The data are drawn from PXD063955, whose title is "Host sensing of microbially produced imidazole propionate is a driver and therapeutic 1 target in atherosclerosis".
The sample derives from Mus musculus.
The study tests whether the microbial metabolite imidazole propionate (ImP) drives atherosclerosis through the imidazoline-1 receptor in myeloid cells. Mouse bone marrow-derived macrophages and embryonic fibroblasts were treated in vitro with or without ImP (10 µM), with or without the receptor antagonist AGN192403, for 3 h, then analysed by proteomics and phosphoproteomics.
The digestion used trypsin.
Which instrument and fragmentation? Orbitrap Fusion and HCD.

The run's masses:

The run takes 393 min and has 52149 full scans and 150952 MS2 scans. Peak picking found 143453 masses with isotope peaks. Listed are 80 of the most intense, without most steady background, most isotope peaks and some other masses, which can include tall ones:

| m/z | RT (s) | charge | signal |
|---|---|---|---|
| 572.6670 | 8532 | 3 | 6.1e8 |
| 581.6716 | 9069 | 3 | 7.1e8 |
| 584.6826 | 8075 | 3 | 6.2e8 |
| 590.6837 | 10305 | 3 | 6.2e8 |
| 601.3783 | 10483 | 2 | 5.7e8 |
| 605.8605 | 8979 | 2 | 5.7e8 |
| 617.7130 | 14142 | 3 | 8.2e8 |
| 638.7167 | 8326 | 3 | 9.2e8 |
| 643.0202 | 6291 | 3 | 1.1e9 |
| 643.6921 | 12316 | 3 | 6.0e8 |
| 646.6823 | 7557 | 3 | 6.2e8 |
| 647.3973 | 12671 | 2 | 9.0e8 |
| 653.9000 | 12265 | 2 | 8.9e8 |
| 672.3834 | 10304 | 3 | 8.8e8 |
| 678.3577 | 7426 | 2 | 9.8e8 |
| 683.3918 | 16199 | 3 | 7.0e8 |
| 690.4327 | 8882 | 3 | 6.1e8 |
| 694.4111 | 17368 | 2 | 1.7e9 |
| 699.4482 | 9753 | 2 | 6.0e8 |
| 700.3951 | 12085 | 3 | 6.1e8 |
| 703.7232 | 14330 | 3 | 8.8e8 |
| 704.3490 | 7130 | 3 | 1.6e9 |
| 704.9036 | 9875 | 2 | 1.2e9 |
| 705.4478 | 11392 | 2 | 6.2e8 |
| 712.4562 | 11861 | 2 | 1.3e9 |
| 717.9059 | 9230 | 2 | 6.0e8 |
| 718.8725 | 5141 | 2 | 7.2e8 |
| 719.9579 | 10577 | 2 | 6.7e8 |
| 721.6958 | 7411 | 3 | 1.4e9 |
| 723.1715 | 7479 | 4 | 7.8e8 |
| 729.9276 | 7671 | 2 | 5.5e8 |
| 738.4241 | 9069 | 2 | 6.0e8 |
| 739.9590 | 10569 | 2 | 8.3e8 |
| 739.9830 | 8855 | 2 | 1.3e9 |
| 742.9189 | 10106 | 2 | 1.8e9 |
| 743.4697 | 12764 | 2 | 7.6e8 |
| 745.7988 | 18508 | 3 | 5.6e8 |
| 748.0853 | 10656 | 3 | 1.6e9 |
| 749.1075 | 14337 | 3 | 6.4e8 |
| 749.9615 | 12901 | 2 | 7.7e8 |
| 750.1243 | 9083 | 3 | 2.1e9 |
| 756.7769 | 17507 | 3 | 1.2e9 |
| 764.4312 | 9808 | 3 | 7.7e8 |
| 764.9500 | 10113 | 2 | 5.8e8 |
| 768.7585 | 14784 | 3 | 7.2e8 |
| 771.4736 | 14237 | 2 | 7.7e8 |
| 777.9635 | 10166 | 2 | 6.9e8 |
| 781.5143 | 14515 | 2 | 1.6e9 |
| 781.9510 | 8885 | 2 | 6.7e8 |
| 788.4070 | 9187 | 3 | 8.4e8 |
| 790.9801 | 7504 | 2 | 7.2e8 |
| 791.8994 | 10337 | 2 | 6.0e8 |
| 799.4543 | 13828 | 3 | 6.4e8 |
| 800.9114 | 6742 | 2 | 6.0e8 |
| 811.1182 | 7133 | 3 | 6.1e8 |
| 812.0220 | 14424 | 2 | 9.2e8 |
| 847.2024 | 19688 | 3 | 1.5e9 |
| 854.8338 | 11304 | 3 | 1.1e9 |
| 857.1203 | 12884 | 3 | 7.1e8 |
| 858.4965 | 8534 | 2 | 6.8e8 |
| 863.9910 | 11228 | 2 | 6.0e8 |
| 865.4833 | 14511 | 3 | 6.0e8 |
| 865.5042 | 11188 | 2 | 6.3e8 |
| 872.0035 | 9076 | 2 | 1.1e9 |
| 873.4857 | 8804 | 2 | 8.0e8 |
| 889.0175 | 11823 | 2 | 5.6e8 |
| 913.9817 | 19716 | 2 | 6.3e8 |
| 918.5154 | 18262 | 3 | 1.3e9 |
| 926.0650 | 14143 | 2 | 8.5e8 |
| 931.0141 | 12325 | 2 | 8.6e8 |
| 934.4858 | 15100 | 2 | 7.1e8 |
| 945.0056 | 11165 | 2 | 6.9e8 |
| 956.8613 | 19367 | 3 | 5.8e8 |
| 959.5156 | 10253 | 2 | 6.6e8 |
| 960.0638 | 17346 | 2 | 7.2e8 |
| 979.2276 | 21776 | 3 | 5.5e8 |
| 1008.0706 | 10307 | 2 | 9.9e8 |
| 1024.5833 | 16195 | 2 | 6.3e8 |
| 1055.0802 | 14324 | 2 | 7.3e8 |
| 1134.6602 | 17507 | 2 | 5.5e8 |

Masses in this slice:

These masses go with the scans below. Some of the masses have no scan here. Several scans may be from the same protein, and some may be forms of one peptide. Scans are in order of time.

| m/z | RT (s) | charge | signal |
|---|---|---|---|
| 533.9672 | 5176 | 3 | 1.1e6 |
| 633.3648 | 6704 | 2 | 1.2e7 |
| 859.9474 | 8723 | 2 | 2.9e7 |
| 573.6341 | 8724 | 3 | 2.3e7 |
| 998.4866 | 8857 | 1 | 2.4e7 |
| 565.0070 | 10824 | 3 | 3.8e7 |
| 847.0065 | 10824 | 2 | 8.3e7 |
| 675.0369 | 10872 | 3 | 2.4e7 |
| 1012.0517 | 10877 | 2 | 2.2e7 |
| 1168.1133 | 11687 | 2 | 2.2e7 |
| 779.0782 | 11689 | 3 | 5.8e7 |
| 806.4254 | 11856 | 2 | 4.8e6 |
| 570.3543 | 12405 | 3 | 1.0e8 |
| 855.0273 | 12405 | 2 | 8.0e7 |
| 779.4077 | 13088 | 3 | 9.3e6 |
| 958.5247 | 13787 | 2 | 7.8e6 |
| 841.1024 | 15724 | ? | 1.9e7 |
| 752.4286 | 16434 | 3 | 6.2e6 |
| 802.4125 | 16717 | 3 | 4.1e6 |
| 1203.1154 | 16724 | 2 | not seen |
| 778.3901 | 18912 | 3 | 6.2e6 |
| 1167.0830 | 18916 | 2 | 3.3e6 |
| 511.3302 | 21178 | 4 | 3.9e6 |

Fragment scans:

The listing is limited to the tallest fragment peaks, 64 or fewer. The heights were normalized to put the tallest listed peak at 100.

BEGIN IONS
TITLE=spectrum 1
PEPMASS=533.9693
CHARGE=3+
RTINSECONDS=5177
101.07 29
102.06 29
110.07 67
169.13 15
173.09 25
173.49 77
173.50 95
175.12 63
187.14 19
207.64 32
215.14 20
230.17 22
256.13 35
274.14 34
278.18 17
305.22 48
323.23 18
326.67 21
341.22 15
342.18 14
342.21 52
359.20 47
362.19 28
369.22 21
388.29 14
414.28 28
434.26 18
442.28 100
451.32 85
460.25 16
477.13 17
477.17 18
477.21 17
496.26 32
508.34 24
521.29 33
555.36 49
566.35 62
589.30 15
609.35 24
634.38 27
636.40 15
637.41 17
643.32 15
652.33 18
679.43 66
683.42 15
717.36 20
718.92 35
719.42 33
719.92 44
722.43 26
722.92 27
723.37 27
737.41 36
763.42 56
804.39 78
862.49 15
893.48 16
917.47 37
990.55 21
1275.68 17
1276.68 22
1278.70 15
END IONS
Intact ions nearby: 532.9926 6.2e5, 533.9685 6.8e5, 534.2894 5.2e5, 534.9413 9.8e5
Interpretation: (tmtpro)-HLQISQEIGDR - 90%
Protein: G-protein-signaling modulator 1 (Gpsm1, Q6IR34)
Marked peaks:
101.07: immonium Q
102.06: immonium E
110.07: immonium H
175.12: y1
278.18: b2^2
305.22: cleaved tag
342.21: b3^2
414.28: a1
442.28: b1
460.25: y4
555.36: b2
589.30: y5
683.42: b3
717.36: y6
804.39: y7
917.47: y8
Likely co-fragmented peptide: (tmtpro)-ESLEVQIHPSR (3+), giving y3 359.20, y4 496.26, b2 521.29, y5 609.35, b3 634.38, y6 737.41, b4 763.42, b5 862.49, b6 990.55

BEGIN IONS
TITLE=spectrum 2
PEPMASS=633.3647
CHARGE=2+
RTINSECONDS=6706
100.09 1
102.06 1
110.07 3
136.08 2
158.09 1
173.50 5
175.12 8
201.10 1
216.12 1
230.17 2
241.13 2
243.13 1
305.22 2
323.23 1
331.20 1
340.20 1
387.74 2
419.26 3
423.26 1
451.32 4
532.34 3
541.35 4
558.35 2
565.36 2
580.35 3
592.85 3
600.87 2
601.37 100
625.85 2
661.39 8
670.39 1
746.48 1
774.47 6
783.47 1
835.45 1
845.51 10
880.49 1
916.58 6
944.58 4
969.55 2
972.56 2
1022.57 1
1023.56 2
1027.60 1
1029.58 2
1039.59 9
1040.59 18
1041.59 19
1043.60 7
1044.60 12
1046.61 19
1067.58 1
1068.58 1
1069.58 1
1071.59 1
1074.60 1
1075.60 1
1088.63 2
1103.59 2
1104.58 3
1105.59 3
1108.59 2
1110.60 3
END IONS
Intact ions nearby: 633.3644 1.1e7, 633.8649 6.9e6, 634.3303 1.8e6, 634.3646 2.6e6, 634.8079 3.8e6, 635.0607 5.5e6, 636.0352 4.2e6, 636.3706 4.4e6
Interpretation: (tmtpro)-NIELAVM(ox)R - 90%
Protein: Proteasome subunit alpha type-7 (Psma7, Q9Z2U0)
Marked peaks:
102.06: immonium E
158.09: y1-17
175.12: y1
305.22: cleaved tag
419.26: b1
532.34: b2
541.35: y5-64
601.37: parent-64^2
661.39: b3
670.39: y6-64
746.48: a4
774.47: b4
783.47: y7-64
845.51: b5
916.58: a6
944.58: b6

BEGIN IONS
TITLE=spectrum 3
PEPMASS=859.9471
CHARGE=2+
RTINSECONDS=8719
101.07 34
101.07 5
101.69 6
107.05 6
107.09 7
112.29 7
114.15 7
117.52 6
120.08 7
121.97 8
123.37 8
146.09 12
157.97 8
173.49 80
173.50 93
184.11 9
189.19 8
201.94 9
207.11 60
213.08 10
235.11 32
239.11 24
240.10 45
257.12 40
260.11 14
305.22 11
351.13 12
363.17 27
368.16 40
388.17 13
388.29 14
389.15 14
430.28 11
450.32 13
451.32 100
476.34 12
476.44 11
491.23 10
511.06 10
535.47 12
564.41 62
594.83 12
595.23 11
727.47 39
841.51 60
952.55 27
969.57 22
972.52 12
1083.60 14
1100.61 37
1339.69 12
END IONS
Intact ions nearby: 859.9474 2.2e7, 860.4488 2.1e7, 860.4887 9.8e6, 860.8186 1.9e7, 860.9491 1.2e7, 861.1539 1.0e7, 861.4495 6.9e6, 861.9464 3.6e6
Interpretation: SFQQQMQNYLK(tmtpro) - 99%
Protein: CD63 antigen (Cd63, P41731)
Marked peaks:
101.07: immonium Q
120.08: immonium F
207.11: a2
235.11: b2
257.12: int. QQ
260.11: int. QM
305.22: cleaved tag
363.17: b3
388.17: int. QQM
451.32: y1
491.23: b4
564.41: y2
727.47: y3
841.51: y4
952.55: y5-17
969.57: y5
1100.61: y6
1339.69: y8-17

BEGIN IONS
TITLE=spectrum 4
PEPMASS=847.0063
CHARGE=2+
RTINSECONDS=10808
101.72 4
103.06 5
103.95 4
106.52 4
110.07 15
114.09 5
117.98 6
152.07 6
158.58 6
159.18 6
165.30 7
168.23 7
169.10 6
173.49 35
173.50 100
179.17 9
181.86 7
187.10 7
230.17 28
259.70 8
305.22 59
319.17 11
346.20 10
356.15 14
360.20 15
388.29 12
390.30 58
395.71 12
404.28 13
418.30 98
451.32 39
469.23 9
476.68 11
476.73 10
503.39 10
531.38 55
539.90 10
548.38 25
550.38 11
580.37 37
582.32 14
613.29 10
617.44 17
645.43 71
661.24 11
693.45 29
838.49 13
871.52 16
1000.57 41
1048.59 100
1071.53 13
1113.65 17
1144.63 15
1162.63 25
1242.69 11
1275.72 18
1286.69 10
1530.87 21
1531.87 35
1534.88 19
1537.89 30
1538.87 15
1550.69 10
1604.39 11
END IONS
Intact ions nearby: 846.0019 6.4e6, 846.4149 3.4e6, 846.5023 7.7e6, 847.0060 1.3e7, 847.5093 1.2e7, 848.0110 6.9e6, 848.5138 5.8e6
Interpretation: (tmtpro)-ILNPEEIEK(tmtpro) - 99%
Protein: Proteasome subunit alpha type-7 (Psma7, Q9Z2U0)
Marked peaks:
305.22: cleaved tag
356.15: int. PEE
390.30: a1
418.30: b1
451.32: y1
469.23: int. PEEI
503.39: a2
531.38: b2
580.37: y2
617.44: a3
645.43: b3
693.45: y3
838.49: parent-17^2
871.52: b5
1000.57: b6
1048.59: y6
1113.65: b7
1144.63: y7-18
1162.63: y7
1242.69: b8
1275.72: y8

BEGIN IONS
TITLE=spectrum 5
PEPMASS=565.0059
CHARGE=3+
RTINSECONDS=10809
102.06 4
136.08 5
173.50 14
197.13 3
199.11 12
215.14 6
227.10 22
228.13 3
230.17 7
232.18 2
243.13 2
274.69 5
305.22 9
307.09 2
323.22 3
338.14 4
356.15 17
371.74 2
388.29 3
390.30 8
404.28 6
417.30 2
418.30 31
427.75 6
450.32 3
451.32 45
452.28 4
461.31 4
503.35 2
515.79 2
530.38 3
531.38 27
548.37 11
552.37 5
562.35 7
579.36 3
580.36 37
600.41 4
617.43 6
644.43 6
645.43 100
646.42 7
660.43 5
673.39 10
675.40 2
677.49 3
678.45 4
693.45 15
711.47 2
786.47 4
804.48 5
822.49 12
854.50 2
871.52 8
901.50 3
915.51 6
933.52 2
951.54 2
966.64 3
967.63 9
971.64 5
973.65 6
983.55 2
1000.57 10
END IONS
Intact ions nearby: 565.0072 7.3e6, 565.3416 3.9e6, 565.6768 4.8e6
The same neutral mass as scan 4, in a different charge state and at about the same time. Recurring here: scan 4's b1, b2, b3, b5, b6, y1, y2 and y3.
Interpretation: (tmtpro)-ILNPEEIEK(tmtpro) - 99%
Protein: Proteasome subunit alpha type-7 (Psma7, Q9Z2U0)
Marked peaks:
102.06: immonium E
199.11: int. PE-28
215.14: int. EI-28
227.10: int. PE
228.13: int. LN
243.13: int. EI
305.22: cleaved tag
338.14: int. PEE-18
356.15: int. PEE
390.30: a1
418.30: b1
451.32: y1
515.79: y6-18^2
531.38: b2
562.35: y2-18
580.36: y2
617.43: a3
645.43: b3
693.45: y3
804.48: y4-18
822.49: y4
854.50: b5-17
871.52: b5
933.52: y5-18
951.54: y5
983.55: b6-17
1000.57: b6

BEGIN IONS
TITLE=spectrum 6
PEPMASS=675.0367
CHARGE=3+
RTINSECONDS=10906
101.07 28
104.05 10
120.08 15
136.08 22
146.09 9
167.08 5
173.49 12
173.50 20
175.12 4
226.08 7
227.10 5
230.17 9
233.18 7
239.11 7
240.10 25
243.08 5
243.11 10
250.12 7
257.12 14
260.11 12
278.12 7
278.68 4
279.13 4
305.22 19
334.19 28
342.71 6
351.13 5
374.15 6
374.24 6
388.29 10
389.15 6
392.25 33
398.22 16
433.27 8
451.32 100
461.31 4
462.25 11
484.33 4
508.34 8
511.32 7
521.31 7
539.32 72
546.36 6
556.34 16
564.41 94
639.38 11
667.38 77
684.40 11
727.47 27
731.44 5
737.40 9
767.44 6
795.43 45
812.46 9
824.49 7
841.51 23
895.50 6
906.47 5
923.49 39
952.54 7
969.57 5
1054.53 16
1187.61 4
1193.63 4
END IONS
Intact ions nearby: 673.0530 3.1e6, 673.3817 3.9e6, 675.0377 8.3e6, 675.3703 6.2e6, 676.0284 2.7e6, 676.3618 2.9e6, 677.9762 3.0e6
Compared with scan 3, the neutral mass is about 304.21 Da heavier. The peaks in common include that scan's y1, y2, y3, y4 and y5. Moved by the same mass: that scan's b2 to 539.32, b3 to 667.38, b4 to 795.43.
Interpretation: (tmtpro)-SFQQQMQNYLK(tmtpro) - 99%
Protein: CD63 antigen (Cd63, P41731)
Marked peaks:
101.07: immonium Q
104.05: immonium M
120.08: immonium F
136.08: immonium Y
243.11: int. QN
250.12: int. NY-28
257.12: int. QQ
260.11: int. QM
278.12: int. NY
305.22: cleaved tag
374.15: int. MQN
392.25: b1
451.32: y1
511.32: a2
521.31: b2-18
539.32: b2
564.41: y2
639.38: a3
667.38: b3
727.47: y3
767.44: a4
795.43: b4
824.49: y4-17
841.51: y4
895.50: a5
906.47: b5-17
923.49: b5
952.54: y5-17
969.57: y5
1054.53: b6

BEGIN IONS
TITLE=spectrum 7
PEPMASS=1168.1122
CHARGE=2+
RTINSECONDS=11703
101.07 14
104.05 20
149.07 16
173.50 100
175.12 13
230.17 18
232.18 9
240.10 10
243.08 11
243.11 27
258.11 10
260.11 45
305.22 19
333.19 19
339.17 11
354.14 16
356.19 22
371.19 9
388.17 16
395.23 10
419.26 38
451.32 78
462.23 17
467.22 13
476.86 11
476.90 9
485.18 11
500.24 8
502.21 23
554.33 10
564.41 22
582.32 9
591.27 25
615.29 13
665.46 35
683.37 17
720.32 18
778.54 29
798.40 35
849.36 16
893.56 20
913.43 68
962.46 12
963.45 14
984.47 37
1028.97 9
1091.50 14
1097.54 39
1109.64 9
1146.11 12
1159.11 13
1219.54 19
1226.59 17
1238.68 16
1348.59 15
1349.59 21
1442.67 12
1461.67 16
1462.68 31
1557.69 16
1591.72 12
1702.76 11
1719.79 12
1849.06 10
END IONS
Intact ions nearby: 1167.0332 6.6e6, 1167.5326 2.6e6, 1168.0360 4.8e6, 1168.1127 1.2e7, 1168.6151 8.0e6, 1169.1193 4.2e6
Interpretation: (tmtpro)-NYTDDAIETDDLTIK(tmtpro) - 99%
Protein: Proteasome subunit alpha type-7 (Psma7, Q9Z2U0)
Marked peaks:
305.22: cleaved tag
419.26: b1
451.32: y1
554.33: a2
564.41: y2
582.32: b2
665.46: y3
683.37: b3
778.54: y4
798.40: b4
893.56: y5
913.43: b5
984.47: b6
1097.54: b7
1109.64: y7
1159.11: parent-18^2
1226.59: b8
1238.68: y8
1442.67: b10
1557.69: b11

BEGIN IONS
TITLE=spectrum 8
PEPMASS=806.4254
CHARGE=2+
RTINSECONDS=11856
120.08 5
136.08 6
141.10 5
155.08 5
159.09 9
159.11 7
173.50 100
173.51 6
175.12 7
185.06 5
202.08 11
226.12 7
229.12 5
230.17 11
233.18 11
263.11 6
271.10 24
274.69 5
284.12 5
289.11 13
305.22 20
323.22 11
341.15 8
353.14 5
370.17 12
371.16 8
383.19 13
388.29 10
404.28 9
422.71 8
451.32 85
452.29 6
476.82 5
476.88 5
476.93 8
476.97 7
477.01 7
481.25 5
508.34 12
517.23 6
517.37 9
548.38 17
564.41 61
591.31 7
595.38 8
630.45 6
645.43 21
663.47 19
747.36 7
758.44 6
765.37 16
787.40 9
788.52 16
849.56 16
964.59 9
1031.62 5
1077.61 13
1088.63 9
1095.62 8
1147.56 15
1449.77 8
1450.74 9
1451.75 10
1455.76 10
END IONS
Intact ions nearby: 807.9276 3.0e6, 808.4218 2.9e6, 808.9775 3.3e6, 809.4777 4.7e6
Interpretation: SNSVEMDWVLK(tmtpro) - 99%
Protein: Heterogeneous nuclear ribonucleoprotein H2 (Hnrnph2, P70333)
Marked peaks:
159.09: immonium W
185.06: b2-17
202.08: b2
271.10: b3-18
289.11: b3
305.22: cleaved tag
370.17: b4-18
371.16: b4-17
451.32: y1
517.23: b5
564.41: y2
663.47: y3
849.56: y4
964.59: y5
1077.61: y6-18
1095.62: y6

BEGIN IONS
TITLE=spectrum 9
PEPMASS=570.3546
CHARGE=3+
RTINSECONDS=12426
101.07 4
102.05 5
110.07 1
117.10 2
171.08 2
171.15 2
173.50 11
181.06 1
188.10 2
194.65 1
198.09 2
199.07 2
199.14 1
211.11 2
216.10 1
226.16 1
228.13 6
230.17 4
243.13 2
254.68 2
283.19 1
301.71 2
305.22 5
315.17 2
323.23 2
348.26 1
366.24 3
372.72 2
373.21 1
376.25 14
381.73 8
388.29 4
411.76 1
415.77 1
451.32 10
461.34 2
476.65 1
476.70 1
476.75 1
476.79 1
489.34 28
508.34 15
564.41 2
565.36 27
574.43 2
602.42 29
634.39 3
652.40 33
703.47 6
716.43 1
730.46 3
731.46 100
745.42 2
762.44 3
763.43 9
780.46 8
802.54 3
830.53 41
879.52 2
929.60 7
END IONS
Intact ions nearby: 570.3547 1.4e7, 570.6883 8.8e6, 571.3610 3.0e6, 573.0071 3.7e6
Interpretation: (tmtpro)-ALLEVVQSGGK(tmtpro) - 99%
Protein: Proteasome subunit alpha type-7 (Psma7, Q9Z2U0) (or a close relative)
Marked peaks:
101.07: immonium Q
102.05: immonium E
171.15: int. VV-28
188.10: int. QS-28
198.09: int. QS-18
199.14: int. VV
216.10: int. QS
226.16: y1^2
228.13: int. VQ
243.13: int. LE
254.68: y2^2
283.19: y3^2
305.22: cleaved tag
315.17: int. VQS
348.26: a1
376.25: b1
381.73: y5-18^2
451.32: y1
461.34: a2
489.34: b2
508.34: y2
565.36: y3
574.43: a3
602.42: b3
634.39: y4-18
652.40: y4
703.47: a4
731.46: b4
762.44: y5-18
763.43: y5-17
780.46: y5
802.54: a5
830.53: b5
879.52: y6
929.60: b6

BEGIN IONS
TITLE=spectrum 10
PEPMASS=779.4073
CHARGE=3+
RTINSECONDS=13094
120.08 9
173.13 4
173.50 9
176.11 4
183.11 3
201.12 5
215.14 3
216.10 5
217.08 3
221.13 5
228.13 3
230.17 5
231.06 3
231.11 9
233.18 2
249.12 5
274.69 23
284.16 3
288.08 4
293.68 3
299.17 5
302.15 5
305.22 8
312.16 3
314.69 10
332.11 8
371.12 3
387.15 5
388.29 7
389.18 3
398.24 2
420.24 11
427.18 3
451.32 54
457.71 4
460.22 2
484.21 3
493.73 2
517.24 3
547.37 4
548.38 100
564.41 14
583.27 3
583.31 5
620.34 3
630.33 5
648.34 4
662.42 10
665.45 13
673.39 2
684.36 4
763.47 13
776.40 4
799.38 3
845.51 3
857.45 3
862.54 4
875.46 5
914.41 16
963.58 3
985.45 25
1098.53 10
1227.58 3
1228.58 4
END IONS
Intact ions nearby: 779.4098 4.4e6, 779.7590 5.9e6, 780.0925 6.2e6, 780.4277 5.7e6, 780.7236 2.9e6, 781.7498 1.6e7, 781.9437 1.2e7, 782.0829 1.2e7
Against scan 7, the neutral mass is about 0.99 Da heavier. Shared peaks include scan 7's y1, y2 and y3. Moved by the same mass: that scan's b1 to 420.24, b2 to 583.31, b3 to 684.36, b4 to 799.38, b5 to 914.41.
Interpretation: (tmtpro)-N(deam)YTDDAIETDDLTIK(tmtpro) - 99%
Protein: Proteasome subunit alpha type-7 (Psma7, Q9Z2U0)
Marked peaks:
305.22: cleaved tag
332.11: int. TDD
420.24: b1
451.32: y1
564.41: y2
583.31: b2
665.45: y3
684.36: b3
799.38: b4
914.41: b5
985.45: b6
1098.53: b7
1227.58: b8
1228.58: b8+i

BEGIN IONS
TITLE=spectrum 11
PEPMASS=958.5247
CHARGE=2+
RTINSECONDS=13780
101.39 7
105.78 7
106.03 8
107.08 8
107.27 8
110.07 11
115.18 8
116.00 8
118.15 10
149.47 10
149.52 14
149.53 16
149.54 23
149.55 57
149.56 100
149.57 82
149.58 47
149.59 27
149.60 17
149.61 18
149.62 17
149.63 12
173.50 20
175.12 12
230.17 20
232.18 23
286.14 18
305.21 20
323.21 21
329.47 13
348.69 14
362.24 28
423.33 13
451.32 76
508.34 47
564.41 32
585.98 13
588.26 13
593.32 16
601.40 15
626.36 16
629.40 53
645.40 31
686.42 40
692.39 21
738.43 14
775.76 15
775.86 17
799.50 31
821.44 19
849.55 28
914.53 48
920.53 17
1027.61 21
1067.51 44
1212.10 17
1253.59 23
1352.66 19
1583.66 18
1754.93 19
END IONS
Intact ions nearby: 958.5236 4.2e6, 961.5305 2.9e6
Against scan 8, this peptide measures about 304.20 Da heavier. Shared peaks include scan 8's y1, y2 and y4. Moved by the same mass: that scan's b3 to 593.32, b5 to 821.44.
Interpretation: (tmtpro)-SNSVEMDWVLK(tmtpro) - 99%
Protein: Heterogeneous nuclear ribonucleoprotein H2 (Hnrnph2, P70333)
Marked peaks:
305.21: cleaved tag
451.32: y1
564.41: y2
593.32: b3
692.39: b4
821.44: b5
849.55: y4
1067.51: b7
1253.59: b8
1352.66: b9
Likely co-fragmented peptide: (tmtpro)-GPAVGIDLGTTYSC(cam)VGVFQHGK(tmtpro) (3+), giving y2 508.34, b4 629.40, y3 645.40, b5 686.42, b6 799.50, b7 914.53, y5 920.53, b8 1027.61

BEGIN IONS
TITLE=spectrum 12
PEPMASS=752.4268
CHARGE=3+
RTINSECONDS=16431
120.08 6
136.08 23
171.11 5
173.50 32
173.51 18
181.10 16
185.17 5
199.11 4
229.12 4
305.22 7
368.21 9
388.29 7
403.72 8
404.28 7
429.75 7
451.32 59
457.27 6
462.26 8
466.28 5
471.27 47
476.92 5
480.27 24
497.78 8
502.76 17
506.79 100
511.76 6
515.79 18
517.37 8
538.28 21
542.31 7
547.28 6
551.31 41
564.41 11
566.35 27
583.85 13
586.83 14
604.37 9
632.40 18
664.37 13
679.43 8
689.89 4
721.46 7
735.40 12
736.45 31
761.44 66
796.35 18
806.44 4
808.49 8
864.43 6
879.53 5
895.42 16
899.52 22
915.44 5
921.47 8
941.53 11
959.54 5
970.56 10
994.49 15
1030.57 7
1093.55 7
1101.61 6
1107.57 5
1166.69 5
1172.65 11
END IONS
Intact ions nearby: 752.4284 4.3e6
Interpretation: (tmtpro)-AEVMADTAVALASGNVK(tmtpro) - 90%
Protein: Neurofibromin (Nf1, Q04690)
Marked peaks:
305.22: cleaved tag
451.32: y1
551.31: y14^3
604.37: b3
721.46: y4
735.40: b4
806.44: b5
808.49: y5
879.53: y6
921.47: b6
1093.55: b8

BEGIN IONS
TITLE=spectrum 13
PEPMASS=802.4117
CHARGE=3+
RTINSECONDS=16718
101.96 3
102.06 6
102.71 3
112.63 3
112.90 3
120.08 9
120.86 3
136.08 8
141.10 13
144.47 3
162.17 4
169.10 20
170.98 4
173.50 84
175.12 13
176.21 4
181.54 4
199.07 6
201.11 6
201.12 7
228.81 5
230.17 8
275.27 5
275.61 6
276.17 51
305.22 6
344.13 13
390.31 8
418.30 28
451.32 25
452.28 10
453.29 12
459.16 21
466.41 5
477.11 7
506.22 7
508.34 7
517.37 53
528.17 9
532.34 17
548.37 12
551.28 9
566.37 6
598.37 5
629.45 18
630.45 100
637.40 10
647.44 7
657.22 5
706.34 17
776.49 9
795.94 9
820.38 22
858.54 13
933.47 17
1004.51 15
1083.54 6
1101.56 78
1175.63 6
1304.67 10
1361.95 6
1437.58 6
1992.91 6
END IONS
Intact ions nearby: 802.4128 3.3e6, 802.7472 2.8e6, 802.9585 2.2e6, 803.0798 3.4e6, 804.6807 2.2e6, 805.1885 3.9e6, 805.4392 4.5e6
Interpretation: (tmtpro)-LVLPMDDSEPALNSLDDTR - 99%
Protein: Sodium/hydrogen exchanger 6 (Slc9a6, A1L3P4)
Marked peaks:
102.06: immonium E
141.10: int. PA-28
169.10: int. PA
175.12: y1
201.12: int. SL
276.17: y2
305.22: cleaved tag
344.13: int. PMD
390.31: a1
418.30: b1
459.16: int. PMDD
506.22: y4
517.37: b2
551.28: y10^2
630.45: b3
706.34: y6
820.38: y7
858.54: b5
933.47: y8
1004.51: y9
1083.54: y10-18
1101.56: y10
1175.63: b8
1304.67: b9

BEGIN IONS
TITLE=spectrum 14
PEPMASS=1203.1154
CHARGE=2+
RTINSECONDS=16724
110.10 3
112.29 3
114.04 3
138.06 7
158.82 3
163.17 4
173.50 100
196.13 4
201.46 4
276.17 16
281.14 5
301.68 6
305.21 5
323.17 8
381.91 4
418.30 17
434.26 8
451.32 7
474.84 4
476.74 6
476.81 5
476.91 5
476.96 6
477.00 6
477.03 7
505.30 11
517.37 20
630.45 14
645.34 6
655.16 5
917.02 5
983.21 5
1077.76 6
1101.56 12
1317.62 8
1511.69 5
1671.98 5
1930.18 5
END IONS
The same neutral mass as scan 13, at another charge and at about the same time. Shared peaks include that scan's b1, b2, b3, y2 and y10.
Interpretation: (tmtpro)-LVLPMDDSEPALNSLDDTR - 90%
Protein: Sodium/hydrogen exchanger 6 (Slc9a6, A1L3P4)
Marked peaks:
276.17: y2
305.21: cleaved tag
418.30: b1
517.37: b2
630.45: b3
1101.56: y10

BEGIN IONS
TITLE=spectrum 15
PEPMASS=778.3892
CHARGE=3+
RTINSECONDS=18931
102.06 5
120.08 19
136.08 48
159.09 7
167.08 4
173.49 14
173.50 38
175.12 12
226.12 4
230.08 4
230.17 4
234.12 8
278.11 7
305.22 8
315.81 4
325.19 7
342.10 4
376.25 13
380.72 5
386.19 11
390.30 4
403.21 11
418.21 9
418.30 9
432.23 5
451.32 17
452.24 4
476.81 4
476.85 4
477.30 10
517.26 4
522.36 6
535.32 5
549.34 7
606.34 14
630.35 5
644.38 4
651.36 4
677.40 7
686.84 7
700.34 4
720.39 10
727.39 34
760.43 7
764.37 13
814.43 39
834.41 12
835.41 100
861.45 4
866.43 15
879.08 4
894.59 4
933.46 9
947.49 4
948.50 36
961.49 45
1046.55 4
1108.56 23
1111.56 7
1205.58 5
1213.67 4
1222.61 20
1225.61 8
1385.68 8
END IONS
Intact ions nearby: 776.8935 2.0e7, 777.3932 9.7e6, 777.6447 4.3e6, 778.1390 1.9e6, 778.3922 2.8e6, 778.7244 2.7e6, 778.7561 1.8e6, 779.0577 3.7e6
Interpretation: (tmtpro)-ATENDIYNFFSPLNPMR - 99%
Protein: Heterogeneous nuclear ribonucleoprotein H2 (Hnrnph2, P70333)
Marked peaks:
102.06: immonium E
120.08: immonium F
136.08: immonium Y
175.12: y1
230.08: int. ND
278.11: int. YN
305.22: cleaved tag
325.19: int. PLN
376.25: b1
386.19: y3-17
403.21: y3
477.30: b2
517.26: y4
606.34: b3
720.39: b4
727.39: y6
814.43: y7
835.41: b5
948.50: b6
961.49: y8
1108.56: y9
1111.56: b7
1205.58: y10-17
1222.61: y10
1225.61: b8
1385.68: y11

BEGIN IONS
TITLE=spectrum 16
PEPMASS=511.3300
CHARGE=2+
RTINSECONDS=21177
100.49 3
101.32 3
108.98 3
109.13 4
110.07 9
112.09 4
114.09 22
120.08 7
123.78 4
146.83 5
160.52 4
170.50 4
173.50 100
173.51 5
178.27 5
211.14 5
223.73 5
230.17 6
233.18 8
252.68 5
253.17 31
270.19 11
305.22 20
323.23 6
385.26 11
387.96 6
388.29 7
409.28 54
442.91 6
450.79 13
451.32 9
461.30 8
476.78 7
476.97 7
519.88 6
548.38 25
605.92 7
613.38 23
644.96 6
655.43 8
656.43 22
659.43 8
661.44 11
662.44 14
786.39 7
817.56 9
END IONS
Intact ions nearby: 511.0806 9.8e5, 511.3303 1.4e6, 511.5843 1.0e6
Interpretation: no peptide assigned

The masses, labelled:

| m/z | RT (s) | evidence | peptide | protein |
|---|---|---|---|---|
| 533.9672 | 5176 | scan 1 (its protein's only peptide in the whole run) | (tmtpro)-HLQISQEIGDR | Gpsm1 (rests on one peptide) |
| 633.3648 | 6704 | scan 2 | (tmtpro)-NIELAVM(ox)R | Psma7 |
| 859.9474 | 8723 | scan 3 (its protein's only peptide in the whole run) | SFQQQMQNYLK(tmtpro) | Cd63 (rests on one peptide) |
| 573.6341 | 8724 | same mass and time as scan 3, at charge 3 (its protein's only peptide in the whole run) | SFQQQMQNYLK(tmtpro) | Cd63 (rests on one peptide) |
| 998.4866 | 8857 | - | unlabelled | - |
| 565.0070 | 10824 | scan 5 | (tmtpro)-ILNPEEIEK(tmtpro) | Psma7 |
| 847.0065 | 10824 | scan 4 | (tmtpro)-ILNPEEIEK(tmtpro) | Psma7 |
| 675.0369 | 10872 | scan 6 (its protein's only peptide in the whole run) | (tmtpro)-SFQQQMQNYLK(tmtpro) | Cd63 (rests on one peptide) |
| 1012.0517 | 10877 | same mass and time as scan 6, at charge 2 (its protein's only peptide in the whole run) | (tmtpro)-SFQQQMQNYLK(tmtpro) | Cd63 (rests on one peptide) |
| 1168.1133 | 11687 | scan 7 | (tmtpro)-NYTDDAIETDDLTIK(tmtpro) | Psma7 |
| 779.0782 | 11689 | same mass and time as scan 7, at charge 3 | (tmtpro)-NYTDDAIETDDLTIK(tmtpro) | Psma7 |
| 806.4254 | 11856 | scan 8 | SNSVEMDWVLK(tmtpro) | Hnrnph2 |
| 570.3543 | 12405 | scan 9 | (tmtpro)-ALLEVVQSGGK(tmtpro) | Psma7 (or a close relative) |
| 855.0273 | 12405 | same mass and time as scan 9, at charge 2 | (tmtpro)-ALLEVVQSGGK(tmtpro) | Psma7 (or a close relative) |
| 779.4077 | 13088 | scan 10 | (tmtpro)-N(deam)YTDDAIETDDLTIK(tmtpro) | Psma7 |
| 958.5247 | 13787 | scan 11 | (tmtpro)-SNSVEMDWVLK(tmtpro) | Hnrnph2 |
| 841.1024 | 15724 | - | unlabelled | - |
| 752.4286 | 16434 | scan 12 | (tmtpro)-AEVMADTAVALASGNVK(tmtpro) | Nf1 |
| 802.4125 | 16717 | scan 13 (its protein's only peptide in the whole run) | (tmtpro)-LVLPMDDSEPALNSLDDTR | Slc9a6 (rests on one peptide) |
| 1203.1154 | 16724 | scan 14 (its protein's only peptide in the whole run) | (tmtpro)-LVLPMDDSEPALNSLDDTR | Slc9a6 (rests on one peptide) |
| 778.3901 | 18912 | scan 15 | (tmtpro)-ATENDIYNFFSPLNPMR | Hnrnph2 |
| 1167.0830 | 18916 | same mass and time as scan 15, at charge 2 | (tmtpro)-ATENDIYNFFSPLNPMR | Hnrnph2 |
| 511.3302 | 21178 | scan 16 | unlabelled | - |

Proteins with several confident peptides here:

- Scans 2, 4, 5, 7, 9 and 10: 4 peptides of Proteasome subunit alpha type-7 (Psma7, Q9Z2U0). These scans cover residues 175-189, 194-212 and 219-227 of its 248 residues. 1 of the peptides could also come from a close relative.
- Scans 8, 11 and 15: 2 peptides of Heterogeneous nuclear ribonucleoprotein H2 (Hnrnph2, P70333). These scans cover residues 88-98 and 300-316 of its 449 residues.